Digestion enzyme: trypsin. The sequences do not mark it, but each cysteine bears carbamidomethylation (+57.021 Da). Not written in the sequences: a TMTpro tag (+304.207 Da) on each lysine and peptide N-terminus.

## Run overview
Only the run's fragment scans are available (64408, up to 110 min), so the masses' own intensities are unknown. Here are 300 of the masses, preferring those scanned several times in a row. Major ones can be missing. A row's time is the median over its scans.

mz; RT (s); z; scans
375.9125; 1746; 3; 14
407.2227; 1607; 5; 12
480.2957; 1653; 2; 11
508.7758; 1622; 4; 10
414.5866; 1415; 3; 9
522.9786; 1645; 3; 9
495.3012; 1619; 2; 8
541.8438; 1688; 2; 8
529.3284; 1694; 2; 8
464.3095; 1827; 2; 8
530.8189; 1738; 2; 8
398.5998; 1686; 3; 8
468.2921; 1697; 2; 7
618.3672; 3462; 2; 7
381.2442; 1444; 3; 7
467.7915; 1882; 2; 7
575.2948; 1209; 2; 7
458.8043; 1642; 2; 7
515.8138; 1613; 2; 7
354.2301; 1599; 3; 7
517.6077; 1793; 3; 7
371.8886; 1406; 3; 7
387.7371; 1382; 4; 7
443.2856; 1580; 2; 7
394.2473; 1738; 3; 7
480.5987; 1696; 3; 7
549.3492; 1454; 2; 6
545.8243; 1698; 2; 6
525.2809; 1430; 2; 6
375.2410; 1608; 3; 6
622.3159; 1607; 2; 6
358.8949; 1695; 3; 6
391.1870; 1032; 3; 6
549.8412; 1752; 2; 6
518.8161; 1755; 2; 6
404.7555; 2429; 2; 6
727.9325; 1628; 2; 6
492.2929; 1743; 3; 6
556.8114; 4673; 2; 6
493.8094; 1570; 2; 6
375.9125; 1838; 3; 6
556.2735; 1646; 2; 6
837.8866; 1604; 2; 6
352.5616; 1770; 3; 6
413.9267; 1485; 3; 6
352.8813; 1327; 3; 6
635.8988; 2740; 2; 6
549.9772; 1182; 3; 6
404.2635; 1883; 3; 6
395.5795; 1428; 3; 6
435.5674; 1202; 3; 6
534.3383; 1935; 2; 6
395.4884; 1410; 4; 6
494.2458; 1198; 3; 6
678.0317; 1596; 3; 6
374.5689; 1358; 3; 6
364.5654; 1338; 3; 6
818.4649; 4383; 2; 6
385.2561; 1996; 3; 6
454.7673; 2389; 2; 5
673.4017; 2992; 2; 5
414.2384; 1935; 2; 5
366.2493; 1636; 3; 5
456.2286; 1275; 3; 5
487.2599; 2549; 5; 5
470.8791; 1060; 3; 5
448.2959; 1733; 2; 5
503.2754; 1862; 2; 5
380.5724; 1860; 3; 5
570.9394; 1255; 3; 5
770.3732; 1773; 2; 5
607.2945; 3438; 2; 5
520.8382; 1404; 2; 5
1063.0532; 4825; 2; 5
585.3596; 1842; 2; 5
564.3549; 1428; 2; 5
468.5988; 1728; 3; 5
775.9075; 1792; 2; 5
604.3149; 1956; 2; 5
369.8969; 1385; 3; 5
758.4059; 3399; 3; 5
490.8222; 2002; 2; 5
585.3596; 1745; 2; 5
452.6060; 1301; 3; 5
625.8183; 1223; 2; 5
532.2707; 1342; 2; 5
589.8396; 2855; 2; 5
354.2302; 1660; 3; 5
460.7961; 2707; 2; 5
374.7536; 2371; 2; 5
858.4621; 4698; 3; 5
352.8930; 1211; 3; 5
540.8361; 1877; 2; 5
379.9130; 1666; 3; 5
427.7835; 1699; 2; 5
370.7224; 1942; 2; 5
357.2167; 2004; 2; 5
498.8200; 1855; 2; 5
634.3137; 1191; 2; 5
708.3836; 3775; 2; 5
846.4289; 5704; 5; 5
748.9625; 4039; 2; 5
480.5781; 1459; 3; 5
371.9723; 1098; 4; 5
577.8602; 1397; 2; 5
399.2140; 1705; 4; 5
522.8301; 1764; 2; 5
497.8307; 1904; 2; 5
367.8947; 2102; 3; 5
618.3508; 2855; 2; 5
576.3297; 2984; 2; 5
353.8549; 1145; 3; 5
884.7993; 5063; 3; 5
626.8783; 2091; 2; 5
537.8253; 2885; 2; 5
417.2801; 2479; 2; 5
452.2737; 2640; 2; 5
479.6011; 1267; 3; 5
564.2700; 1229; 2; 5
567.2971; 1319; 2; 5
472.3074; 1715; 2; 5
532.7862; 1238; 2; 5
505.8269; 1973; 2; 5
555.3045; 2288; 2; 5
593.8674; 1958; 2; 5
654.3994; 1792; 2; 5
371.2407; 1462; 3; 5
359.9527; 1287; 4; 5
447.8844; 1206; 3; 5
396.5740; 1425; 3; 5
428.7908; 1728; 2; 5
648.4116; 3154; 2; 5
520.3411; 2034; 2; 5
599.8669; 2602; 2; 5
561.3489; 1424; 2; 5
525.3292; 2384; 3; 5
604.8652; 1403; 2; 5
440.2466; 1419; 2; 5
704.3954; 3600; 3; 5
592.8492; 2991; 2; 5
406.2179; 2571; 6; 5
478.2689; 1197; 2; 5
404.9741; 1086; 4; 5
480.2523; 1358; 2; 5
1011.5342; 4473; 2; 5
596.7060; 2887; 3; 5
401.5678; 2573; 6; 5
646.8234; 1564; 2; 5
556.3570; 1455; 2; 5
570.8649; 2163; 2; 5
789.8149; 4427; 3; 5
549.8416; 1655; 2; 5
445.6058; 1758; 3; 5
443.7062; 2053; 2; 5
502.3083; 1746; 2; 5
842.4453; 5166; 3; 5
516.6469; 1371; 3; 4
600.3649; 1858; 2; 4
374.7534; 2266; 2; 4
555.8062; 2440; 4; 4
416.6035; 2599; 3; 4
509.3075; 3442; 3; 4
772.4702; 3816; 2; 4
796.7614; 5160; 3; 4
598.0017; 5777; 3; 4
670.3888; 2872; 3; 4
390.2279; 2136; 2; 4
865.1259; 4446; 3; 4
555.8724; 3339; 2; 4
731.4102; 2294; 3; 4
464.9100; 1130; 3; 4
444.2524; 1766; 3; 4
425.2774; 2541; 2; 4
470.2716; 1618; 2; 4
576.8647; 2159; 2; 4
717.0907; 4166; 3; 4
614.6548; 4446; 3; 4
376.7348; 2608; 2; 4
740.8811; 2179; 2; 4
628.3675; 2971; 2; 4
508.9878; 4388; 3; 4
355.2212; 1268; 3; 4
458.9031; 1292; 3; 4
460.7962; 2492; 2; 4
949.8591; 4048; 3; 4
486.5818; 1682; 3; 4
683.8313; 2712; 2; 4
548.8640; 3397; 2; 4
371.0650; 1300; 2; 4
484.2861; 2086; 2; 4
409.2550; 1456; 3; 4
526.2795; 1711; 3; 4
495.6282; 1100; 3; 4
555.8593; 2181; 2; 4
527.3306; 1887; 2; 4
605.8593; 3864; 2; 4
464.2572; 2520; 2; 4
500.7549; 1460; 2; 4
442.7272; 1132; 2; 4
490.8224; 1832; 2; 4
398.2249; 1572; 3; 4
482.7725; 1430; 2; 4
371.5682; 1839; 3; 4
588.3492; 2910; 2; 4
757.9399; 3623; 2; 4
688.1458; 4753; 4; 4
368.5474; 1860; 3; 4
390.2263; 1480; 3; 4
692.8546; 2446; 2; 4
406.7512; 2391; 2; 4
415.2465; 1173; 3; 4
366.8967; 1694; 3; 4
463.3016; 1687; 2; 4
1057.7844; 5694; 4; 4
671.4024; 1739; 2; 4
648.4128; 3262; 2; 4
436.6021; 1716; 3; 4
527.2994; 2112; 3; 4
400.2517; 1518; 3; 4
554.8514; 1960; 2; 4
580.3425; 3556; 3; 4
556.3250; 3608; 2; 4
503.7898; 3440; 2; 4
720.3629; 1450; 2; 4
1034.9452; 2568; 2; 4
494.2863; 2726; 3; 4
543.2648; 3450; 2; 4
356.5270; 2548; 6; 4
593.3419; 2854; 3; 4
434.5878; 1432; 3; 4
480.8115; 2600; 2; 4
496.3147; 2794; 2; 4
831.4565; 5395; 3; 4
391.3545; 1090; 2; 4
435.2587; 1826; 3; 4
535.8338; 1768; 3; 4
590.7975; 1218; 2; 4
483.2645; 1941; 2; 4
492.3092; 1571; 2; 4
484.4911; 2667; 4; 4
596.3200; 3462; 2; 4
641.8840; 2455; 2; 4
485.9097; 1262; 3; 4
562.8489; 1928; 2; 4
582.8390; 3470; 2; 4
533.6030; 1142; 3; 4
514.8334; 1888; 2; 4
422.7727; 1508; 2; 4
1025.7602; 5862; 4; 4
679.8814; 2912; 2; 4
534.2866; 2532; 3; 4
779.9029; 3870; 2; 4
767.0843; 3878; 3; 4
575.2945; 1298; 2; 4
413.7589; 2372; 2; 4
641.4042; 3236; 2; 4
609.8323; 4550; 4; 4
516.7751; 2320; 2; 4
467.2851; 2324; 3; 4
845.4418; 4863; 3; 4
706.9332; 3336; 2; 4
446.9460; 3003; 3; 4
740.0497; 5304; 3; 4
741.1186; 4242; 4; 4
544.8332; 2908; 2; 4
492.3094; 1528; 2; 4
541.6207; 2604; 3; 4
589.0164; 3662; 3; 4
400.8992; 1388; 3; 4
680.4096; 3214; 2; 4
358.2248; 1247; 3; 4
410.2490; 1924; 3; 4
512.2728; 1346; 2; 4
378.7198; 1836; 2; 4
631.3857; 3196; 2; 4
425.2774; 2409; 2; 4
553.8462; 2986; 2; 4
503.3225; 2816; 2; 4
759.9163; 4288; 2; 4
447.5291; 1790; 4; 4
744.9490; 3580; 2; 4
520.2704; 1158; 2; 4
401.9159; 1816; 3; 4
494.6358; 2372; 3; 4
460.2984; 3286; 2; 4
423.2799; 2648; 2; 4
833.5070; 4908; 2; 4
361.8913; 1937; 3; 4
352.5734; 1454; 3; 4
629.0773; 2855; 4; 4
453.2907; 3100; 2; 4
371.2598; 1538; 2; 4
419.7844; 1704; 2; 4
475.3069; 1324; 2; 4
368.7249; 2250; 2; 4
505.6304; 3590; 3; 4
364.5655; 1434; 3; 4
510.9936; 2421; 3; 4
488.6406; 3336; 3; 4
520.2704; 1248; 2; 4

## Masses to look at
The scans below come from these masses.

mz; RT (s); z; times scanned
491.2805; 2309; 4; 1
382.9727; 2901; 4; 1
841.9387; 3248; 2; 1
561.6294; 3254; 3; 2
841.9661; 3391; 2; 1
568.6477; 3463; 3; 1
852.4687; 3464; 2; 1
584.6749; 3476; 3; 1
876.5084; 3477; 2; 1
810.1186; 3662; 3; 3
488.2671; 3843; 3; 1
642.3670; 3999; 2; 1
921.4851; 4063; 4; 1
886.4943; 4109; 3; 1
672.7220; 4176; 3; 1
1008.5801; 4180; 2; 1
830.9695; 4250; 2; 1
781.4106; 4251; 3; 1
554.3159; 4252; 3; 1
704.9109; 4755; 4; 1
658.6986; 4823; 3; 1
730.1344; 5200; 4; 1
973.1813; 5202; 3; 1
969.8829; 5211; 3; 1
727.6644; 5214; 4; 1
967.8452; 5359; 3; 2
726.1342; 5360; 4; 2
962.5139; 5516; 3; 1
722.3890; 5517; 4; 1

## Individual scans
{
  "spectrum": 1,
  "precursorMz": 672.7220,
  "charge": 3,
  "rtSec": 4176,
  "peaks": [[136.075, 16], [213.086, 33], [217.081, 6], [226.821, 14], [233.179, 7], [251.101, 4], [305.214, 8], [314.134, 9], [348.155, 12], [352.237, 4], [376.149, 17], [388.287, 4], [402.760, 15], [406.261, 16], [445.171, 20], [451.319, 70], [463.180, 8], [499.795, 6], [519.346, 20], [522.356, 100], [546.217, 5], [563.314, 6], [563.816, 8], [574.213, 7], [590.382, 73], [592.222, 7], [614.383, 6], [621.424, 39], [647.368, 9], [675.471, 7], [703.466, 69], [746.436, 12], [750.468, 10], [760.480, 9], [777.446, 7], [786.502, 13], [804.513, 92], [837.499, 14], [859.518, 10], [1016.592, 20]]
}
Ranked matches:
1. TIAITPDYSEVAK (prob. 0.99)
Annotated peaks:
451.319  y1
522.356  y2
621.424  y3
750.468  y4
837.499  y5
406.261  b1
519.346  b2
590.382  b3
703.466  b4
804.513  b5
1016.592  b7
786.502  b5-H2O
675.471  a4
213.086  internal PD
217.081  internal SE
251.101  internal YS
314.134  internal TPD
376.149  internal PDY
463.180  internal PDYS
592.222  internal PDYSE
136.075  immonium Y
305.214  tag ion
Likely co-fragmented peptide: GGEVVLHEIYYK (3+), giving y2 614.383, b4 647.368, b5 746.436, y3 777.446, b6 859.518

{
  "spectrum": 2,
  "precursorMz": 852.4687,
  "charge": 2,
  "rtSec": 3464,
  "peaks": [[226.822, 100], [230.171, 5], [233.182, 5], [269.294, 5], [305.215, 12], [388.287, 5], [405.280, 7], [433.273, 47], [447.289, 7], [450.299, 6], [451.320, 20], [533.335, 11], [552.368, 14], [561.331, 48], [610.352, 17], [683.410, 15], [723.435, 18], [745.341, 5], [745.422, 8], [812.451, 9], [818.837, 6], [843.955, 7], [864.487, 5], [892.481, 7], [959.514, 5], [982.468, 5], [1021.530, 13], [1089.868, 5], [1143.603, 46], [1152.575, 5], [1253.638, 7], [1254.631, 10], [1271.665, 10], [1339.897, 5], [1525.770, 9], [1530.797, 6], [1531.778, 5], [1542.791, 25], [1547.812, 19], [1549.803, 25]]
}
Ranked matches:
1. QQPSFEMTK (prob. 0.99)
Annotated peaks:
451.320  y1
552.368  y2
683.410  y3
812.451  y4
959.514  y5
1143.603  y7
1271.665  y8
433.273  b1
561.331  b2
745.422  b4
892.481  b5
1021.530  b6
1152.575  b7
1254.631  y8-NH3
405.280  a1
533.335  a2
864.487  a5
843.955  precursor-NH3++
305.215  tag ion

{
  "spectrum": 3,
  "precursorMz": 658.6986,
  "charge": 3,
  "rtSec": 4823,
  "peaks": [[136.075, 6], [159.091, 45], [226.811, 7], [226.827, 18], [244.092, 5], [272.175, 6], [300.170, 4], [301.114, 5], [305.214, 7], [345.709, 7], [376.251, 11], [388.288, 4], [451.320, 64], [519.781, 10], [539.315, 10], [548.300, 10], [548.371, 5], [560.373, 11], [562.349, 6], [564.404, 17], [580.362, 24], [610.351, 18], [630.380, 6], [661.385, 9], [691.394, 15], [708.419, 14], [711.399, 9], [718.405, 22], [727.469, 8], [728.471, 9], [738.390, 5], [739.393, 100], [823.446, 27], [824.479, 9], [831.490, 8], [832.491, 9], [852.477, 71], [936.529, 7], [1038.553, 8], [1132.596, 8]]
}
Ranked matches:
1. AYAEIWLDQEK (prob. 0.99)
Annotated peaks:
451.320  y1
580.362  y2
708.419  y3
823.446  y4
936.529  y5
376.251  b1
539.315  b2
610.351  b3
739.393  b4
852.477  b5
1038.553  b6
562.349  y2-H2O
691.394  y3-NH3
345.709  y3-H2O++
711.399  a4
824.479  a5
244.092  internal DQ
272.175  internal IW-CO
300.170  internal IW
136.075  immonium Y
159.091  immonium W
305.214  tag ion
Likely co-fragmented peptide: NELGINADLYLK (3+), giving b2 548.300, y2 564.404, b3 661.385, b4 718.405, y3 727.469, b5 831.490

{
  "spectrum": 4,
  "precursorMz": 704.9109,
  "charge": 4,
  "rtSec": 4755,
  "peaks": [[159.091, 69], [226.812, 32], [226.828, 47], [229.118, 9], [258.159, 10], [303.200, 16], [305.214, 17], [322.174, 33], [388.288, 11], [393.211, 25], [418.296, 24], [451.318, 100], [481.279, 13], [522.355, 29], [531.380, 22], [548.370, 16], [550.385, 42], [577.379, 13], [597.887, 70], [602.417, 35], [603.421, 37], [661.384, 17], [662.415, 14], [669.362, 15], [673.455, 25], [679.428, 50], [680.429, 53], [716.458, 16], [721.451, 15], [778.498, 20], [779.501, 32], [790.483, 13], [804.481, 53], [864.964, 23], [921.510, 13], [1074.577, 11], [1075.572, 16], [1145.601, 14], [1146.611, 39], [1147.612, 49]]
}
Ranked matches:
1. QDLVYEKEDLLISGPGK (prob. 0.90)
Annotated peaks:
451.318  y1
303.200  y3++
662.415  y4
661.384  b3
864.964  b9++
921.510  b10++
305.214  tag ion
Likely co-fragmented peptide: IIAADNGDAWVEVK (3+), giving b2 531.380, y2 550.385, b3 602.417, b4 673.455, y3 679.428, y4 778.498, b8 1074.577

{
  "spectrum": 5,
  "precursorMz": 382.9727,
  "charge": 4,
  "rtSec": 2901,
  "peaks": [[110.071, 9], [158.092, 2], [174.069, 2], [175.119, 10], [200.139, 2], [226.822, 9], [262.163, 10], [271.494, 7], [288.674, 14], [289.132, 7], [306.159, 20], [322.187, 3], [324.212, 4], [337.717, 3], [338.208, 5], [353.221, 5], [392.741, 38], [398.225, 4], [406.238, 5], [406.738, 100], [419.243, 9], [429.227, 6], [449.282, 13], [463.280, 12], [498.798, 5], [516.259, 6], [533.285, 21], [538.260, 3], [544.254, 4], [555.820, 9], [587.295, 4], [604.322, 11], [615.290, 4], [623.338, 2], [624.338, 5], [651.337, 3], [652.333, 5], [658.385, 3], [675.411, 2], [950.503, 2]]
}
Ranked matches:
1. DRVHLANIMR (prob. 0.99)
Annotated peaks:
175.119  y1
306.159  y2
419.243  y3
533.285  y4
604.322  y5
288.674  b2++
675.411  b3
338.208  b3++
406.738  b4++
271.494  b4+++
463.280  b5++
498.798  b6++
555.820  b7++
158.092  y1-NH3
289.132  y2-NH3
516.259  y4-NH3
587.295  y5-NH3
658.385  b3-NH3
398.225  b4-NH3++
322.187  internal HLA
110.071  immonium H

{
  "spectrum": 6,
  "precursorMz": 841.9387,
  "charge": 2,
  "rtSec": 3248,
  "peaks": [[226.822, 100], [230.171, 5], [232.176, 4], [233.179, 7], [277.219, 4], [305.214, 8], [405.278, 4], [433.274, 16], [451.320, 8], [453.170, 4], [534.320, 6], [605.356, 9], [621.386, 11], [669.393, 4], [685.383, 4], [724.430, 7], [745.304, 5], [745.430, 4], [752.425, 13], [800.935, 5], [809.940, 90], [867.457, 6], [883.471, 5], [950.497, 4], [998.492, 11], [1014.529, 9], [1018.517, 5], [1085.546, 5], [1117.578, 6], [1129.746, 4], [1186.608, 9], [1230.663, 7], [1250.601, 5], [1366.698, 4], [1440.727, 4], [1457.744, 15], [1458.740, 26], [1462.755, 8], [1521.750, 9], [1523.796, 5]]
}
Ranked matches:
1. QTAFMDSM(ox)K (prob. 0.98)
Annotated peaks:
451.320  y1
685.383  y3
1250.601  y8
433.274  b1
534.320  b2
605.356  b3
752.425  b4
883.471  b5
998.492  b6
621.386  y3-CH4SO
867.457  y5-CH4SO
1014.529  y6-CH4SO
1186.608  y8-CH4SO
405.278  a1
724.430  a4
809.940  precursor-CH4SO++
305.214  tag ion

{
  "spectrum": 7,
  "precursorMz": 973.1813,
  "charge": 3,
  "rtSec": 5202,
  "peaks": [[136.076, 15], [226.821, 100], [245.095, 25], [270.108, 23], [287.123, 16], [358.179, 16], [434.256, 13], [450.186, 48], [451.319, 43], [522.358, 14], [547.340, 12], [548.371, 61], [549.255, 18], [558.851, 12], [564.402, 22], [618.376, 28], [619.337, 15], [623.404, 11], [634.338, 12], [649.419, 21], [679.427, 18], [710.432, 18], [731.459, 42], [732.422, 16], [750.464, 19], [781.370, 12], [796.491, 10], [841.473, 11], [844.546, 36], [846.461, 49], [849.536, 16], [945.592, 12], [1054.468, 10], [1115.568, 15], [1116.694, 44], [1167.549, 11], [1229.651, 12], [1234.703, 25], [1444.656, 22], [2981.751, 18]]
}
Ranked matches:
1. DDVM(ox)GESLYNPM(ox)LPGIVADLK (prob. 0.99)
Annotated peaks:
451.319  y1
564.402  y2
679.427  y3
750.464  y4
849.536  y5
1116.694  y8
558.851  y8++
634.338  b3
781.370  b4
1054.468  b7
1167.549  b8
1444.656  b10
945.592  y6-NH3
358.179  internal PM(ox)L
136.076  immonium Y

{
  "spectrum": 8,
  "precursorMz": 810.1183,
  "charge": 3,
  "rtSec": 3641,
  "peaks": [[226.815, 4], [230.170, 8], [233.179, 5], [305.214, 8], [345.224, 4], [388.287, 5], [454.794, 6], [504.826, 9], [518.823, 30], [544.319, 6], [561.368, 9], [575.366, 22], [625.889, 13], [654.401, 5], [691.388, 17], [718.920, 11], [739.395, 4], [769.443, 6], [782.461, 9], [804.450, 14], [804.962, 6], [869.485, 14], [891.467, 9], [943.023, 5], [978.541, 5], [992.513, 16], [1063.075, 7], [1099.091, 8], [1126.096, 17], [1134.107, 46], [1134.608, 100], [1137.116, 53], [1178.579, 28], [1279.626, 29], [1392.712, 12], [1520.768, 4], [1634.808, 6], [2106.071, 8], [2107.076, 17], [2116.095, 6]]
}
Ranked matches:
1. GKNQLTGETAEFAQVAR (prob. 0.99)
Annotated peaks:
345.224  y3
544.319  y5
691.388  y6
891.467  y8
992.513  y9
1178.579  y11
1279.626  y12
1392.712  y13
1520.768  y14
1634.808  y15
454.794  b3++
518.823  b4++
575.366  b5++
625.889  b6++
654.401  b7++
718.920  b8++
769.443  b9++
804.962  b10++
869.485  b11++
943.023  b12++
978.541  b13++
804.450  precursor-NH3+++
305.214  tag ion

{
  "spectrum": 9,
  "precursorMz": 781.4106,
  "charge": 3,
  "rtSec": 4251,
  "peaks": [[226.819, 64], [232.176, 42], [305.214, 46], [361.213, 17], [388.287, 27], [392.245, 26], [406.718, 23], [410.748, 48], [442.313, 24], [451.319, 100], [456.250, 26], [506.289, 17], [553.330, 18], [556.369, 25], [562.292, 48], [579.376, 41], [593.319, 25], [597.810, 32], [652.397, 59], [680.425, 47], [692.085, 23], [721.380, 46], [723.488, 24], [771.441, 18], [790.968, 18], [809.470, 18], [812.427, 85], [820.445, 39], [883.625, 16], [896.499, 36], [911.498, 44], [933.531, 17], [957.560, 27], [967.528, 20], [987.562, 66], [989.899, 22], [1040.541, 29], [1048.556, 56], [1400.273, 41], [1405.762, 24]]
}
Ranked matches:
1. TFVCVETAYASETQK (prob. 0.99)
Annotated peaks:
451.319  y1
579.376  y2
680.425  y3
809.470  y4
896.499  y5
967.528  y6
553.330  b2
652.397  b3
812.427  b4
911.498  b5
1040.541  b6
305.214  tag ion

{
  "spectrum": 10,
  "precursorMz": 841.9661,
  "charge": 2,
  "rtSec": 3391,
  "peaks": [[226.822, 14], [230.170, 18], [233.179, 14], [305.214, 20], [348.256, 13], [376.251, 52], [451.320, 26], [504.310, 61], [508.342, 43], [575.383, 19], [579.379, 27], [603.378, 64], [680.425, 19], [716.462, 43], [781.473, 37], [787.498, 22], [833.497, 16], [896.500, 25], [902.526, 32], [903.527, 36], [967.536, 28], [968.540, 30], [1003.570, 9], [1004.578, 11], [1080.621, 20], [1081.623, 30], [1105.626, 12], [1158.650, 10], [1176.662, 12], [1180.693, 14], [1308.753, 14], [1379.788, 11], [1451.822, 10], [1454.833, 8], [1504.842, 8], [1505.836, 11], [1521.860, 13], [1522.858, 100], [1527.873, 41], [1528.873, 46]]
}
Ranked matches:
1. TGNYELSYK (prob. 0.60)
2. something else (prob. 0.40)
Annotated peaks:
451.320  y1
305.214  tag ion

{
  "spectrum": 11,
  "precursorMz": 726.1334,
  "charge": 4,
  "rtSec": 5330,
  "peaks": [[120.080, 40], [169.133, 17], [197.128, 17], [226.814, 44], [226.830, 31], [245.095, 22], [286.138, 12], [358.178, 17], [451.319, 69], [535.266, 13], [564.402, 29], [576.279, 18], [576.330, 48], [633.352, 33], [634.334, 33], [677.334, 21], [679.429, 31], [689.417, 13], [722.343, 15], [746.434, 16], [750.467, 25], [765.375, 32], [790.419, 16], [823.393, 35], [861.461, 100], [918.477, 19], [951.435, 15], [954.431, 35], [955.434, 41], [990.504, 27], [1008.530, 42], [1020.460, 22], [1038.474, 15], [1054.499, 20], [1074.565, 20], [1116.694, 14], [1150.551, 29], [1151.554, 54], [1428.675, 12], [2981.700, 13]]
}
Compared with scan 7, this peptide measures about 16.02 Da lighter. The peaks in common include scan 7's b3, y1, y2, y3, y4 and y8. Shifted by that mass: that scan's b8 to 1151.554.
Ranked matches:
1. DDVMGESLYNPM(ox)LPGIVADLK (prob. 0.99)
Annotated peaks:
451.319  y1
564.402  y2
679.429  y3
750.467  y4
1116.694  y8
535.266  b2
634.334  b3
765.375  b4
951.435  b6
1038.474  b7
1151.554  b8
1020.460  b7-H2O
286.138  internal VAD
358.178  internal PM(ox)L

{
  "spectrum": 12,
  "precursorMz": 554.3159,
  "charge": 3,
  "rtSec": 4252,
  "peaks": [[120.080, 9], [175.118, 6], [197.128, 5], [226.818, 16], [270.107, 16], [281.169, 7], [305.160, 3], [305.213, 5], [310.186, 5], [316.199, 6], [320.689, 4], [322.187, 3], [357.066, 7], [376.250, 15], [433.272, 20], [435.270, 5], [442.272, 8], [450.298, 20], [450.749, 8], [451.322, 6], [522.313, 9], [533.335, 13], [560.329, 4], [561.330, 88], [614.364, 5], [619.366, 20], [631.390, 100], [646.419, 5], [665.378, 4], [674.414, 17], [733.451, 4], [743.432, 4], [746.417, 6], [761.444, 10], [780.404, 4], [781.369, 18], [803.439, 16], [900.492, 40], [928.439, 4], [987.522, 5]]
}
Ranked matches:
1. AGQLSPGDPVLFR (prob. 0.99)
Annotated peaks:
175.118  y1
322.187  y2
435.270  y3
631.390  y5
316.199  y5++
746.417  y6
803.439  y7
900.492  y8
450.749  y8++
987.522  y9
376.250  b1
433.272  b2
561.330  b3
674.414  b4
761.444  b5
305.160  y2-NH3
614.364  y5-NH3
743.432  b5-H2O
533.335  a3
646.419  a4
733.451  a5
197.128  internal PV
270.107  internal PGD
120.080  immonium F
305.213  tag ion

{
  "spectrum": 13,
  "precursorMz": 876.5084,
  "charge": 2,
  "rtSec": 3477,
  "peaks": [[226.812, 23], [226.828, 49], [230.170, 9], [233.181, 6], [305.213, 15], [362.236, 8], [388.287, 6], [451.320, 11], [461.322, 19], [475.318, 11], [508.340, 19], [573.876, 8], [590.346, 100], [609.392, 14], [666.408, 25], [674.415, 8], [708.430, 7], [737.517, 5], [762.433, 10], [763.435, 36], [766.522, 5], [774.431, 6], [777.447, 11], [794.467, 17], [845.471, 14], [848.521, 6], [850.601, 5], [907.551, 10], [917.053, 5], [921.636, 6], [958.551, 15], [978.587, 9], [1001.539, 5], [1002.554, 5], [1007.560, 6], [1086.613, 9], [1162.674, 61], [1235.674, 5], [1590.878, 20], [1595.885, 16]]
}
Ranked matches:
1. GLDPSAIQGTGK (prob. 0.99)
Annotated peaks:
451.320  y1
508.340  y2
609.392  y3
666.408  y4
794.467  y5
907.551  y6
978.587  y7
1162.674  y9
362.236  b1
475.318  b2
590.346  b3
774.431  b5
845.471  b6
958.551  b7
1086.613  b8
777.447  y5-NH3
305.213  tag ion

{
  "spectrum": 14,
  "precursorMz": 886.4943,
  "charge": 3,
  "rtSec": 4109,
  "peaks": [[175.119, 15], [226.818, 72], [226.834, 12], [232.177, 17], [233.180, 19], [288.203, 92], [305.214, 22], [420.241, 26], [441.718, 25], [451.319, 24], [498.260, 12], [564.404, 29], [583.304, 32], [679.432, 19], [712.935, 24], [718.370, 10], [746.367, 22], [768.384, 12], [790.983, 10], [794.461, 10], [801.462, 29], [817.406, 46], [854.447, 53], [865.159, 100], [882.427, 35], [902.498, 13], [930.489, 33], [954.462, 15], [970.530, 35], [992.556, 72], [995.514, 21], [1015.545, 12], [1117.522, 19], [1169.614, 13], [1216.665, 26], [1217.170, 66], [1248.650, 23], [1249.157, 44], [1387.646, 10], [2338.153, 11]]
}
Ranked matches:
1. DYYAIM(ox)GVKPTDDLK (prob. 0.99)
Annotated peaks:
451.319  y1
564.404  y2
679.432  y3
794.461  y4
992.556  y6
712.935  y7++
790.983  y9++
420.241  b1
583.304  b2
746.367  b3
817.406  b4
930.489  b5
1169.614  b8-CH4SO
718.370  a3
902.498  a5
865.159  precursor-CH4SO+++
305.214  tag ion
Likely co-fragmented peptide: YDANNIYLAAQYTQTYNATR (3+), giving y1 175.119, b4 768.384, b5 882.427, y8 954.462, b6 995.514, y9 1117.522

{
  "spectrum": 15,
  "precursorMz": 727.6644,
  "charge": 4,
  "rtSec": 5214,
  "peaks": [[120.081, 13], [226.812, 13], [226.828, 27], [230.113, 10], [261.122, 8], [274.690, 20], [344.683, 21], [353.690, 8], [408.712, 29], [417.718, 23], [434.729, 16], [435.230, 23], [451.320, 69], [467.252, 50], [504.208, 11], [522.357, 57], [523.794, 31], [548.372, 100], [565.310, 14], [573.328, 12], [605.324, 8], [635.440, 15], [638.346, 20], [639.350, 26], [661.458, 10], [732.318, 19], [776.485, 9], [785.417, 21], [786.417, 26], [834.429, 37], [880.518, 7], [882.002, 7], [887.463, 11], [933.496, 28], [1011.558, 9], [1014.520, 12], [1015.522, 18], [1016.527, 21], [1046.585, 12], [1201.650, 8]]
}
Ranked matches:
1. EGGGTQVLVLTGVPYENLDLPK (prob. 0.90)
Annotated peaks:
451.320  y1
548.372  y2
274.690  y2++
661.458  y3
776.485  y4
882.002  y13++
605.324  b4
834.429  b6
933.496  b7
1046.585  b8
639.350  y8-H2O++
504.208  internal PYEN
732.318  internal PYENLD
Likely co-fragmented peptide: EGFFTQLATDELAK (3+), giving y2 522.357, y3 635.440, b3 638.346, b4 785.417, b6 1014.520

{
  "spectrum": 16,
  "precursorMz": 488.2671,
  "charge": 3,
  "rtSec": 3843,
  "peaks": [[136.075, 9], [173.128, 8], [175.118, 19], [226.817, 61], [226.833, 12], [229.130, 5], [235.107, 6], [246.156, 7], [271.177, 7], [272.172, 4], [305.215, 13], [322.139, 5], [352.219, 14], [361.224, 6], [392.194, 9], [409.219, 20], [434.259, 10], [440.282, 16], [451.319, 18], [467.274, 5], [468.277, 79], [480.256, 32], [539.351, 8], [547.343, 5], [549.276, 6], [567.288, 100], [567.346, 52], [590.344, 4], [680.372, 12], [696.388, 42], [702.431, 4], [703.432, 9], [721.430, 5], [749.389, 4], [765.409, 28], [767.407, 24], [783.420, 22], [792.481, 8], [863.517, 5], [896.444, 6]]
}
Ranked matches:
1. YVESLSAYAR (prob. 0.99)
Annotated peaks:
175.118  y1
246.156  y2
409.219  y3
480.256  y4
567.288  y5
680.372  y6
767.407  y7
896.444  y8
468.277  b1
567.346  b2
696.388  b3
783.420  b4
229.130  y2-NH3
392.194  y3-NH3
549.276  y5-H2O
749.389  y7-H2O
765.409  b4-H2O
440.282  a1
539.351  a2
235.107  internal AY
322.139  internal SAY
136.075  immonium Y
305.215  tag ion

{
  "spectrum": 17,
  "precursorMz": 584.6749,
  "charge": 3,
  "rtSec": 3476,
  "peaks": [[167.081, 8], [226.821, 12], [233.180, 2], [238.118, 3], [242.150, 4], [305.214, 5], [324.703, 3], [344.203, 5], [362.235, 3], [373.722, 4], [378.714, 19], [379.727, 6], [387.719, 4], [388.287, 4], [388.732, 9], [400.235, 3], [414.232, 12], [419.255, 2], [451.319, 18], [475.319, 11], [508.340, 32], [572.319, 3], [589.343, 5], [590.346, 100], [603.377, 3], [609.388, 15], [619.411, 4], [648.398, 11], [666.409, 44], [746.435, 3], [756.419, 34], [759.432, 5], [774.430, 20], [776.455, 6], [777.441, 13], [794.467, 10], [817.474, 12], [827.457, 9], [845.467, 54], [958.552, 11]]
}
The same neutral mass as scan 13, at another charge and at about the same time. Recurring here: scan 13's b5, b6, b7, y1, y2, y3, y4 and y5.
Ranked matches:
1. GLDPSAIQGTGK (prob. 0.99)
Annotated peaks:
451.319  y1
508.340  y2
609.388  y3
666.409  y4
794.467  y5
362.235  b1
475.319  b2
590.346  b3
774.430  b5
845.467  b6
958.552  b7
648.398  y4-H2O
324.703  y4-H2O++
776.455  y5-H2O
777.441  y5-NH3
388.732  y5-H2O++
756.419  b5-H2O
827.457  b6-H2O
746.435  a5
817.474  a6
242.150  internal IQ
305.214  tag ion

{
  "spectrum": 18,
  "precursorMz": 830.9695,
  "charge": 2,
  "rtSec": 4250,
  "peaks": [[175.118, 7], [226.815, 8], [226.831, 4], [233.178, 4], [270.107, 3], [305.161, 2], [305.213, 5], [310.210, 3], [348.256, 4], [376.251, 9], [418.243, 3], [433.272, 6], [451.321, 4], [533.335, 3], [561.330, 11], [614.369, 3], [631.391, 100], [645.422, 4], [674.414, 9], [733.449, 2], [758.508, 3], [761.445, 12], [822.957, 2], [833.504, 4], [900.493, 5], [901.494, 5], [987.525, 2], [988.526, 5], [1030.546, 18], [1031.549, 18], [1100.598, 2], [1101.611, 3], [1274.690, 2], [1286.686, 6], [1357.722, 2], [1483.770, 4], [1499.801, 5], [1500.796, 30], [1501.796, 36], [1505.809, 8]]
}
Same neutral mass as scan 12, in a different charge state and at about the same time. Shared peaks include scan 12's b2, b3, b4, b5, y1, y5, y8 and y9.
Ranked matches:
1. AGQLSPGDPVLFR (prob. 0.99)
Annotated peaks:
175.118  y1
631.391  y5
900.493  y8
987.525  y9
1100.598  y10
376.251  b1
433.272  b2
561.330  b3
674.414  b4
761.445  b5
1030.546  b8
305.161  y2-NH3
418.243  y3-NH3
614.369  y5-NH3
348.256  a1
533.335  a3
733.449  a5
270.107  internal PGD
310.210  internal PVL
305.213  tag ion
901.494  y8 isotope
1031.549  b8 isotope

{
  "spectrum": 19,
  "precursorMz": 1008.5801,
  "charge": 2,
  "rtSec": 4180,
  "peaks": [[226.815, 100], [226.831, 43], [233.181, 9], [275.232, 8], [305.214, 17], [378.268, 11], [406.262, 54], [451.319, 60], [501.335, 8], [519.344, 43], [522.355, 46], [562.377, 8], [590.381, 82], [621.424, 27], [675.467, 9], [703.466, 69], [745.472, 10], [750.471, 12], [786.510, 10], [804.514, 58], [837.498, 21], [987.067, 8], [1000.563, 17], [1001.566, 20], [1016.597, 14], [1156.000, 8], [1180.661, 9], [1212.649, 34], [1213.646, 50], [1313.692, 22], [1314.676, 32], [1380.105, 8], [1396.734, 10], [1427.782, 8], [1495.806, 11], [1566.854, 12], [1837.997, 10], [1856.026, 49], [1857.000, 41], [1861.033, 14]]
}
Same neutral mass as scan 1, in a different charge state and at about the same time. Shared peaks include that scan's b4, b5, b7, y1, y2, y3, y4 and y5.
Ranked matches:
1. TIAITPDYSEVAK (prob. 0.99)
Annotated peaks:
451.319  y1
522.355  y2
621.424  y3
750.471  y4
837.498  y5
1000.563  y6
1212.649  y8
1313.692  y9
406.262  b1
519.344  b2
590.381  b3
703.466  b4
804.514  b5
1016.597  b7
501.335  b2-H2O
786.510  b5-H2O
378.268  a1
675.467  a4
305.214  tag ion
1001.566  y6 isotope
1213.646  y8 isotope

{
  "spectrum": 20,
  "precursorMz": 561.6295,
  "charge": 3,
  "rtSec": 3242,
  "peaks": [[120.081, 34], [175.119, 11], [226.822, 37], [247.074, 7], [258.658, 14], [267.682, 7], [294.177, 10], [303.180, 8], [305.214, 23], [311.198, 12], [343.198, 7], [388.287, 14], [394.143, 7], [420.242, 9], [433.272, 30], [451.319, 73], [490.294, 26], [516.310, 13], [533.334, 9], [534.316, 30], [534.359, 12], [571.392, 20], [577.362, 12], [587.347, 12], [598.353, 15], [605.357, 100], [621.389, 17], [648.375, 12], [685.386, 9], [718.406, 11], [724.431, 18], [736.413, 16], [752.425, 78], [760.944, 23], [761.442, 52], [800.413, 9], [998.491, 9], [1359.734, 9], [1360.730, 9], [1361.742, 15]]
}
Same neutral mass as scan 6, in a different charge state and at about the same time. Recurring here: that scan's b1, b2, b3, b4, b6, y1 and y3.
Ranked matches:
1. QTAFMDSM(ox)K (prob. 0.99)
Annotated peaks:
451.319  y1
598.353  y2
685.386  y3
343.198  y3++
800.413  y4
433.272  b1
534.316  b2
605.357  b3
752.425  b4
998.491  b6
534.359  y2-CH4SO
621.389  y3-CH4SO
311.198  y3-CH4SO++
736.413  y4-CH4SO
516.310  b2-H2O
587.347  b3-H2O
577.362  a3
724.431  a4
247.074  internal MD
394.143  internal FMD
120.081  immonium F
305.214  tag ion

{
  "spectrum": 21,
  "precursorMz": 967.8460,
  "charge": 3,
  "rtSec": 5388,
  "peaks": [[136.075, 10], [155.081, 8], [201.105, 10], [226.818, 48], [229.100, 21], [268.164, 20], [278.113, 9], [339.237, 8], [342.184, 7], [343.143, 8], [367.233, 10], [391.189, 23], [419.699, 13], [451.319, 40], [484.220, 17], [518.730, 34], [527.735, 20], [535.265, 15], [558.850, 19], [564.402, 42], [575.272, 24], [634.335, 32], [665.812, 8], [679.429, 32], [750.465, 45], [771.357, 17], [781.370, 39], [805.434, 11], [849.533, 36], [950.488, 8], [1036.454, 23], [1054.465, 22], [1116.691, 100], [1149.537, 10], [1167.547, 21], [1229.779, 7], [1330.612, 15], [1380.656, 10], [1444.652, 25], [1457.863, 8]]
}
Same neutral mass as scan 11, in a different charge state. A modification may sit on another residue here, which would move the fragments between the two sites. Shared peaks include scan 11's b2, b3, y1, y2, y3, y4 and y8.
Ranked matches:
1. DDVM(ox)GESLYNPMLPGIVADLK (prob. 0.99)
Annotated peaks:
451.319  y1
564.402  y2
679.429  y3
750.465  y4
849.533  y5
1116.691  y8
558.850  y8++
1229.779  y9
1457.863  y11
535.265  b2
634.335  b3
781.370  b4
1054.465  b7
1167.547  b8
1330.612  b9
1444.652  b10
1036.454  b7-H2O
1149.537  b8-H2O
1380.656  b10-CH4SO
155.081  internal PG
201.105  internal PM-CO
229.100  internal PM
268.164  internal LPG
278.113  internal YN
342.184  internal PML
343.143  internal NPM
367.233  internal PGIV
136.075  immonium Y

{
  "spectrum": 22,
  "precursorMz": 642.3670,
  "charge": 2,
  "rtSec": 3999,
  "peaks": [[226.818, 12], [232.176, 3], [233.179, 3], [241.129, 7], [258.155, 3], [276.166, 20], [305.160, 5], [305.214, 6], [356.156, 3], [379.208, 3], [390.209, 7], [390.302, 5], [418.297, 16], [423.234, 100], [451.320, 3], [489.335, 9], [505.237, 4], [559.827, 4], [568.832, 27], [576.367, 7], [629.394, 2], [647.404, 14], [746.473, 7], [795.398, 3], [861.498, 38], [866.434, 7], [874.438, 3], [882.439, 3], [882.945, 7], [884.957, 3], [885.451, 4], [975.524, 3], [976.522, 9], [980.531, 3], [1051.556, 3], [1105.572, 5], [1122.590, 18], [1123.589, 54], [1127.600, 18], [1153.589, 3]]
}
Ranked matches:
1. LASAVDTRF (prob. 0.99)
Annotated peaks:
423.234  y3
795.398  y7
866.434  y8
418.297  b1
489.335  b2
576.367  b3
647.404  b4
746.473  b5
861.498  b6
559.827  b8++
305.160  y2-NH3
629.394  b4-H2O
390.302  a1
258.155  internal TR
305.214  tag ion

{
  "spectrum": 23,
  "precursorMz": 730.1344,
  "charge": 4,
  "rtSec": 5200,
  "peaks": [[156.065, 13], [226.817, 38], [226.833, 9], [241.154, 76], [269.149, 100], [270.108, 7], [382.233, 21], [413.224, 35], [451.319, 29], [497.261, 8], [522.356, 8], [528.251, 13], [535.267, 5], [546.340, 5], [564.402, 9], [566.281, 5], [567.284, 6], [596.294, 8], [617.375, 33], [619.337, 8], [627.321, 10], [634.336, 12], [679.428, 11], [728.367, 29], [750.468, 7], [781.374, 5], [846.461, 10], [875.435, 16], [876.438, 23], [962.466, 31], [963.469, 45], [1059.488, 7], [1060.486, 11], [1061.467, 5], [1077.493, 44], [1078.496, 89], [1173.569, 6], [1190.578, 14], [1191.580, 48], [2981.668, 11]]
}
The same neutral mass as scan 7, in a different charge state and at about the same time. The peaks in common include that scan's b3, b4, y1, y2, y3 and y4.
Ranked matches:
1. DDVM(ox)GESLYNPM(ox)LPGIVADLK (prob. 0.90)
Annotated peaks:
451.319  y1
564.402  y2
679.428  y3
750.468  y4
535.267  b2
634.336  b3
781.374  b4

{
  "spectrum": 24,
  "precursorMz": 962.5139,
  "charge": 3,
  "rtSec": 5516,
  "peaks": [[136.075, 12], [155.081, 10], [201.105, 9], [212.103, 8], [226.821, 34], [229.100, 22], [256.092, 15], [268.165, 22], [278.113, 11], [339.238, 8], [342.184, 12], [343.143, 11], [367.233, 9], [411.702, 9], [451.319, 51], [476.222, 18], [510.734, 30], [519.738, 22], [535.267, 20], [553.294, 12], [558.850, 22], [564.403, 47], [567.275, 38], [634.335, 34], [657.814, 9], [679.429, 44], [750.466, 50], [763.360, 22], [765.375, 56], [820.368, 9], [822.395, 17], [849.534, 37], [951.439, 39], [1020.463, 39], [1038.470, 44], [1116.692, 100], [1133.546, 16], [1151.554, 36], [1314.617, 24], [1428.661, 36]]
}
Against scan 11, this peptide measures about 15.98 Da lighter. Shared peaks include that scan's b6, b7, b8, y1, y2, y3, y4 and y8.
Ranked matches:
1. DDVMGESLYNPMLPGIVADLK (prob. 0.99)
Annotated peaks:
451.319  y1
564.403  y2
679.429  y3
750.466  y4
849.534  y5
1116.692  y8
558.850  y8++
535.267  b2
634.335  b3
765.375  b4
822.395  b5
951.439  b6
1038.470  b7
1151.554  b8
1314.617  b9
1428.661  b10
1020.463  b7-H2O
1133.546  b8-H2O
155.081  internal PG
201.105  internal PM-CO
212.103  internal NP
229.100  internal PM
268.165  internal LPG
278.113  internal YN
342.184  internal PML
343.143  internal NPM
367.233  internal PGIV
553.294  internal PGIVAD
136.075  immonium Y

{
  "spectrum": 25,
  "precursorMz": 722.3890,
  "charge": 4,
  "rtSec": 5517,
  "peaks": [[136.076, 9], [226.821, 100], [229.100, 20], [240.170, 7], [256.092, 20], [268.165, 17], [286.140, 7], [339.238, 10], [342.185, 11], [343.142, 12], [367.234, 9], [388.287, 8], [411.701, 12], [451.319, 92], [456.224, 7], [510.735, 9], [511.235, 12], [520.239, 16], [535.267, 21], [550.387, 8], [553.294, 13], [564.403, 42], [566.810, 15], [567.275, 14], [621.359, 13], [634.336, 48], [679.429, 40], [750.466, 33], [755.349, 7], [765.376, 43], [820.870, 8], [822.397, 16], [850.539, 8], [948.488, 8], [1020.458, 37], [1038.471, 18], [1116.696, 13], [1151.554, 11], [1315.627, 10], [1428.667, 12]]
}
Ranked matches:
1. DDVMGESLYNPMLPGIVADLK as its M+1 isotope (prob. 0.99)
Annotated peaks:
451.319  y1
564.403  y2
679.429  y3
750.466  y4
1116.696  y8
535.267  b2
634.336  b3
765.376  b4
822.397  b5
1038.471  b7
1151.554  b8
1428.667  b10
1020.458  b7-H2O
229.100  internal PM
268.165  internal LPG
286.140  internal VAD
342.185  internal PML
343.142  internal NPM
367.234  internal PGIV
456.224  internal NPML
553.294  internal PGIVAD
136.076  immonium Y

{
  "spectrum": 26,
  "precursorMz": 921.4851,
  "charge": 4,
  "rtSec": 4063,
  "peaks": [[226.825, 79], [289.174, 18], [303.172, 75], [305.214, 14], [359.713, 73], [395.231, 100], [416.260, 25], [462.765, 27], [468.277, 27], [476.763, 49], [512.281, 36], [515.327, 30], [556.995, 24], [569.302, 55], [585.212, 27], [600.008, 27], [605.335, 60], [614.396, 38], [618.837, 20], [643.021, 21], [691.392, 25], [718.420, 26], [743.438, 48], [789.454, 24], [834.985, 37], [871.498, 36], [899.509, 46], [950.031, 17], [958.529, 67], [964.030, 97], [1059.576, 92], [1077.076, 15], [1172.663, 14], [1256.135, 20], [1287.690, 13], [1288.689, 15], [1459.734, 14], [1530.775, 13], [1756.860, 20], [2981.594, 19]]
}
Ranked matches:
1. YHLAYANVKEEPEAGDDITSQEVVLGAR (prob. 0.99)
Annotated peaks:
416.260  y4
515.327  y5
614.396  y6
743.438  y7
871.498  y8
958.529  y9
1059.576  y10
1172.663  y11
1287.690  y12
1459.734  y14
1530.775  y15
1756.860  y17
468.277  b1
605.335  b2
718.420  b3
359.713  b3++
789.454  b4
395.231  b4++
476.763  b5++
512.281  b6++
569.302  b7++
618.837  b8++
834.985  b9++
556.995  b9+++
899.509  b10++
600.008  b10+++
964.030  b11++
643.021  b11+++
1077.076  b13++
1256.135  b17++
585.212  internal PEAGDD
691.392  internal KEE
305.214  tag ion
1288.689  y12 isotope

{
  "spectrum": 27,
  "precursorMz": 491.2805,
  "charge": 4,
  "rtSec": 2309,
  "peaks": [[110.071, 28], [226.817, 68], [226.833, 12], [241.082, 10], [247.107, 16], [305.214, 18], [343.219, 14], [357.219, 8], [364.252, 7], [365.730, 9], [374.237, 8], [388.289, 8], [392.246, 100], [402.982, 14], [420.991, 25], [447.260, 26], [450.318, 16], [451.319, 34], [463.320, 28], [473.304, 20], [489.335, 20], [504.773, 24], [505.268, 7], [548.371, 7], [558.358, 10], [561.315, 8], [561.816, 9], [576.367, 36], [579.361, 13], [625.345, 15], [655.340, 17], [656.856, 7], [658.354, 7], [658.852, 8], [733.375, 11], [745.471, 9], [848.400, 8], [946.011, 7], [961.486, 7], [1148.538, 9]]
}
Ranked matches:
1. IASHQLN(deam)GKNDR (prob. 0.98)
Annotated peaks:
447.260  y5++
504.773  y6++
561.315  y7++
625.345  y8++
489.335  b2
576.367  b3
357.219  b4++
558.358  b3-H2O
548.371  a3
110.071  immonium H
305.214  tag ion
561.816  y7++ isotope

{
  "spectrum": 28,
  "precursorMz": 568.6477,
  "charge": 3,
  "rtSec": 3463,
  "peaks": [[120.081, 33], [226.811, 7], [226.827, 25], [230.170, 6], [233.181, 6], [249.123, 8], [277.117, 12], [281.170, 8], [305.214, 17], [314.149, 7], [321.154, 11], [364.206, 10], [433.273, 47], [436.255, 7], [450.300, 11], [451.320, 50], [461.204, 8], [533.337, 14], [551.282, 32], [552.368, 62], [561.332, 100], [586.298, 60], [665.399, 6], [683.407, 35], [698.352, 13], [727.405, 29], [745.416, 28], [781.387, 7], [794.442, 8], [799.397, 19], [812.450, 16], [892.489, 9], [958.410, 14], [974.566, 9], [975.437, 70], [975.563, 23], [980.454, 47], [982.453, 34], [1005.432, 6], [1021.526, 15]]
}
The same neutral mass as scan 2, at another charge and at about the same time. Recurring here: scan 2's b2, b4, b5, b6, y1, y2, y3 and y4.
Ranked matches:
1. QQPSFEMTK (prob. 0.99)
Annotated peaks:
451.320  y1
552.368  y2
683.407  y3
812.450  y4
433.273  b1
561.332  b2
745.416  b4
892.489  b5
1021.526  b6
665.399  y3-H2O
794.442  y4-H2O
727.405  b4-H2O
533.337  a2
249.123  internal FE-CO
277.117  internal FE
461.204  internal PSFE
120.081  immonium F
305.214  tag ion

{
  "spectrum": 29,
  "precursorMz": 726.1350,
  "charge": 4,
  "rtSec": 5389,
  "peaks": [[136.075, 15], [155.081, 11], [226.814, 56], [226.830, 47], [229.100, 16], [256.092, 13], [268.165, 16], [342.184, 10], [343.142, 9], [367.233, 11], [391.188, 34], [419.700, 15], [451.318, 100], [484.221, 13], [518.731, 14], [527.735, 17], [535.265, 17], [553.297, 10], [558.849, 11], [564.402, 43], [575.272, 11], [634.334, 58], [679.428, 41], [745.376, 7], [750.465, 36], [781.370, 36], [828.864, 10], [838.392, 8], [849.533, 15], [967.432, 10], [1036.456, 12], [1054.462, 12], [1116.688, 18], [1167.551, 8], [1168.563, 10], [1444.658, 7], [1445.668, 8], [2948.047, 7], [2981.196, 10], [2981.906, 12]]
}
Same neutral mass as scan 21, in a different charge state and at about the same time. Shared peaks include scan 21's b10, y1, y2, y3, y4, y5, y8 and y8++.
Ranked matches:
1. DDVM(ox)GESLYNPMLPGIVADLK (prob. 0.99)
Annotated peaks:
451.318  y1
564.402  y2
679.428  y3
750.465  y4
849.533  y5
1116.688  y8
558.849  y8++
535.265  b2
634.334  b3
781.370  b4
838.392  b5
967.432  b6
1054.462  b7
1167.551  b8
1444.658  b10
1036.456  b7-H2O
155.081  internal PG
229.100  internal PM
268.165  internal LPG
342.184  internal PML
343.142  internal NPM
367.233  internal PGIV
553.297  internal PGIVAD
136.075  immonium Y
1168.563  b8 isotope
1445.668  b10 isotope

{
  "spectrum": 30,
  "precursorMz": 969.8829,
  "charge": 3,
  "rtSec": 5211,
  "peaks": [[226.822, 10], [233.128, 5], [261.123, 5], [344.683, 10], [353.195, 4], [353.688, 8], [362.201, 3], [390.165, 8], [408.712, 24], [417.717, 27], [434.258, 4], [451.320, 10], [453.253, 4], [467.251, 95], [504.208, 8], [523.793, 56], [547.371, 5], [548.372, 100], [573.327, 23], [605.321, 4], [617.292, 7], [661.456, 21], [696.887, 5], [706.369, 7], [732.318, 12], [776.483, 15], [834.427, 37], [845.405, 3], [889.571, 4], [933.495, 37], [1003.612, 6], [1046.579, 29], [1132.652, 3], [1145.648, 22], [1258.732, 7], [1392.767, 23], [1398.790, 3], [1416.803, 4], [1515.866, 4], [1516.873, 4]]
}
The same neutral mass as scan 15, in a different charge state and at about the same time. Recurring here: that scan's b4, b6, b7, b8, y1, y2, y3 and y4.
Ranked matches:
1. EGGGTQVLVLTGVPYENLDLPK (prob. 0.99)
Annotated peaks:
451.320  y1
548.372  y2
661.456  y3
776.483  y4
889.571  y5
1003.612  y6
1132.652  y7
1392.767  y9
696.887  y9++
434.258  b1
605.321  b4
706.369  b5
834.427  b6
933.495  b7
1046.579  b8
1145.648  b9
1258.732  b10
1416.803  b12
1515.866  b13
1398.790  b12-H2O
233.128  internal PY-CO
261.123  internal PY
390.165  internal PYE
504.208  internal PYEN
617.292  internal PYENL
732.318  internal PYENLD
1516.873  b13 isotope

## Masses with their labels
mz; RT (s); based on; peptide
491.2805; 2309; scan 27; IASHQLN(deam)GKNDR
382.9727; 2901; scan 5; DRVHLANIMR
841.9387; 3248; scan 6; QTAFMDSM(ox)K
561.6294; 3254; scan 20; QTAFMDSM(ox)K
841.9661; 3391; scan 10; TGNYELSYK (uncertain)
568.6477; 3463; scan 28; QQPSFEMTK
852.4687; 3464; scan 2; QQPSFEMTK
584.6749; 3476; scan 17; GLDPSAIQGTGK
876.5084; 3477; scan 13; GLDPSAIQGTGK
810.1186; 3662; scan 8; GKNQLTGETAEFAQVAR
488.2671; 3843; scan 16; YVESLSAYAR
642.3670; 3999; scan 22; LASAVDTRF
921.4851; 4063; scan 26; YHLAYANVKEEPEAGDDITSQEVVLGAR
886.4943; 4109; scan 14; DYYAIM(ox)GVKPTDDLK
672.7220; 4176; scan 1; TIAITPDYSEVAK
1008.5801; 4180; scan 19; TIAITPDYSEVAK
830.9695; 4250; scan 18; AGQLSPGDPVLFR
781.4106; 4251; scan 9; TFVCVETAYASETQK
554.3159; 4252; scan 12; AGQLSPGDPVLFR
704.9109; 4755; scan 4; QDLVYEKEDLLISGPGK
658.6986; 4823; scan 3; AYAEIWLDQEK
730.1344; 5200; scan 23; DDVM(ox)GESLYNPM(ox)LPGIVADLK
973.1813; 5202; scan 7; DDVM(ox)GESLYNPM(ox)LPGIVADLK
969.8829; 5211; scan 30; EGGGTQVLVLTGVPYENLDLPK
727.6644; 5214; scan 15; EGGGTQVLVLTGVPYENLDLPK
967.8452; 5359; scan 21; DDVM(ox)GESLYNPMLPGIVADLK
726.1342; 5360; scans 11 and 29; DDVM(ox)GESLYNPMLPGIVADLK
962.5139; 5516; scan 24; DDVMGESLYNPMLPGIVADLK
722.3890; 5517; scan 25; DDVMGESLYNPMLPGIVADLK as its M+1 isotope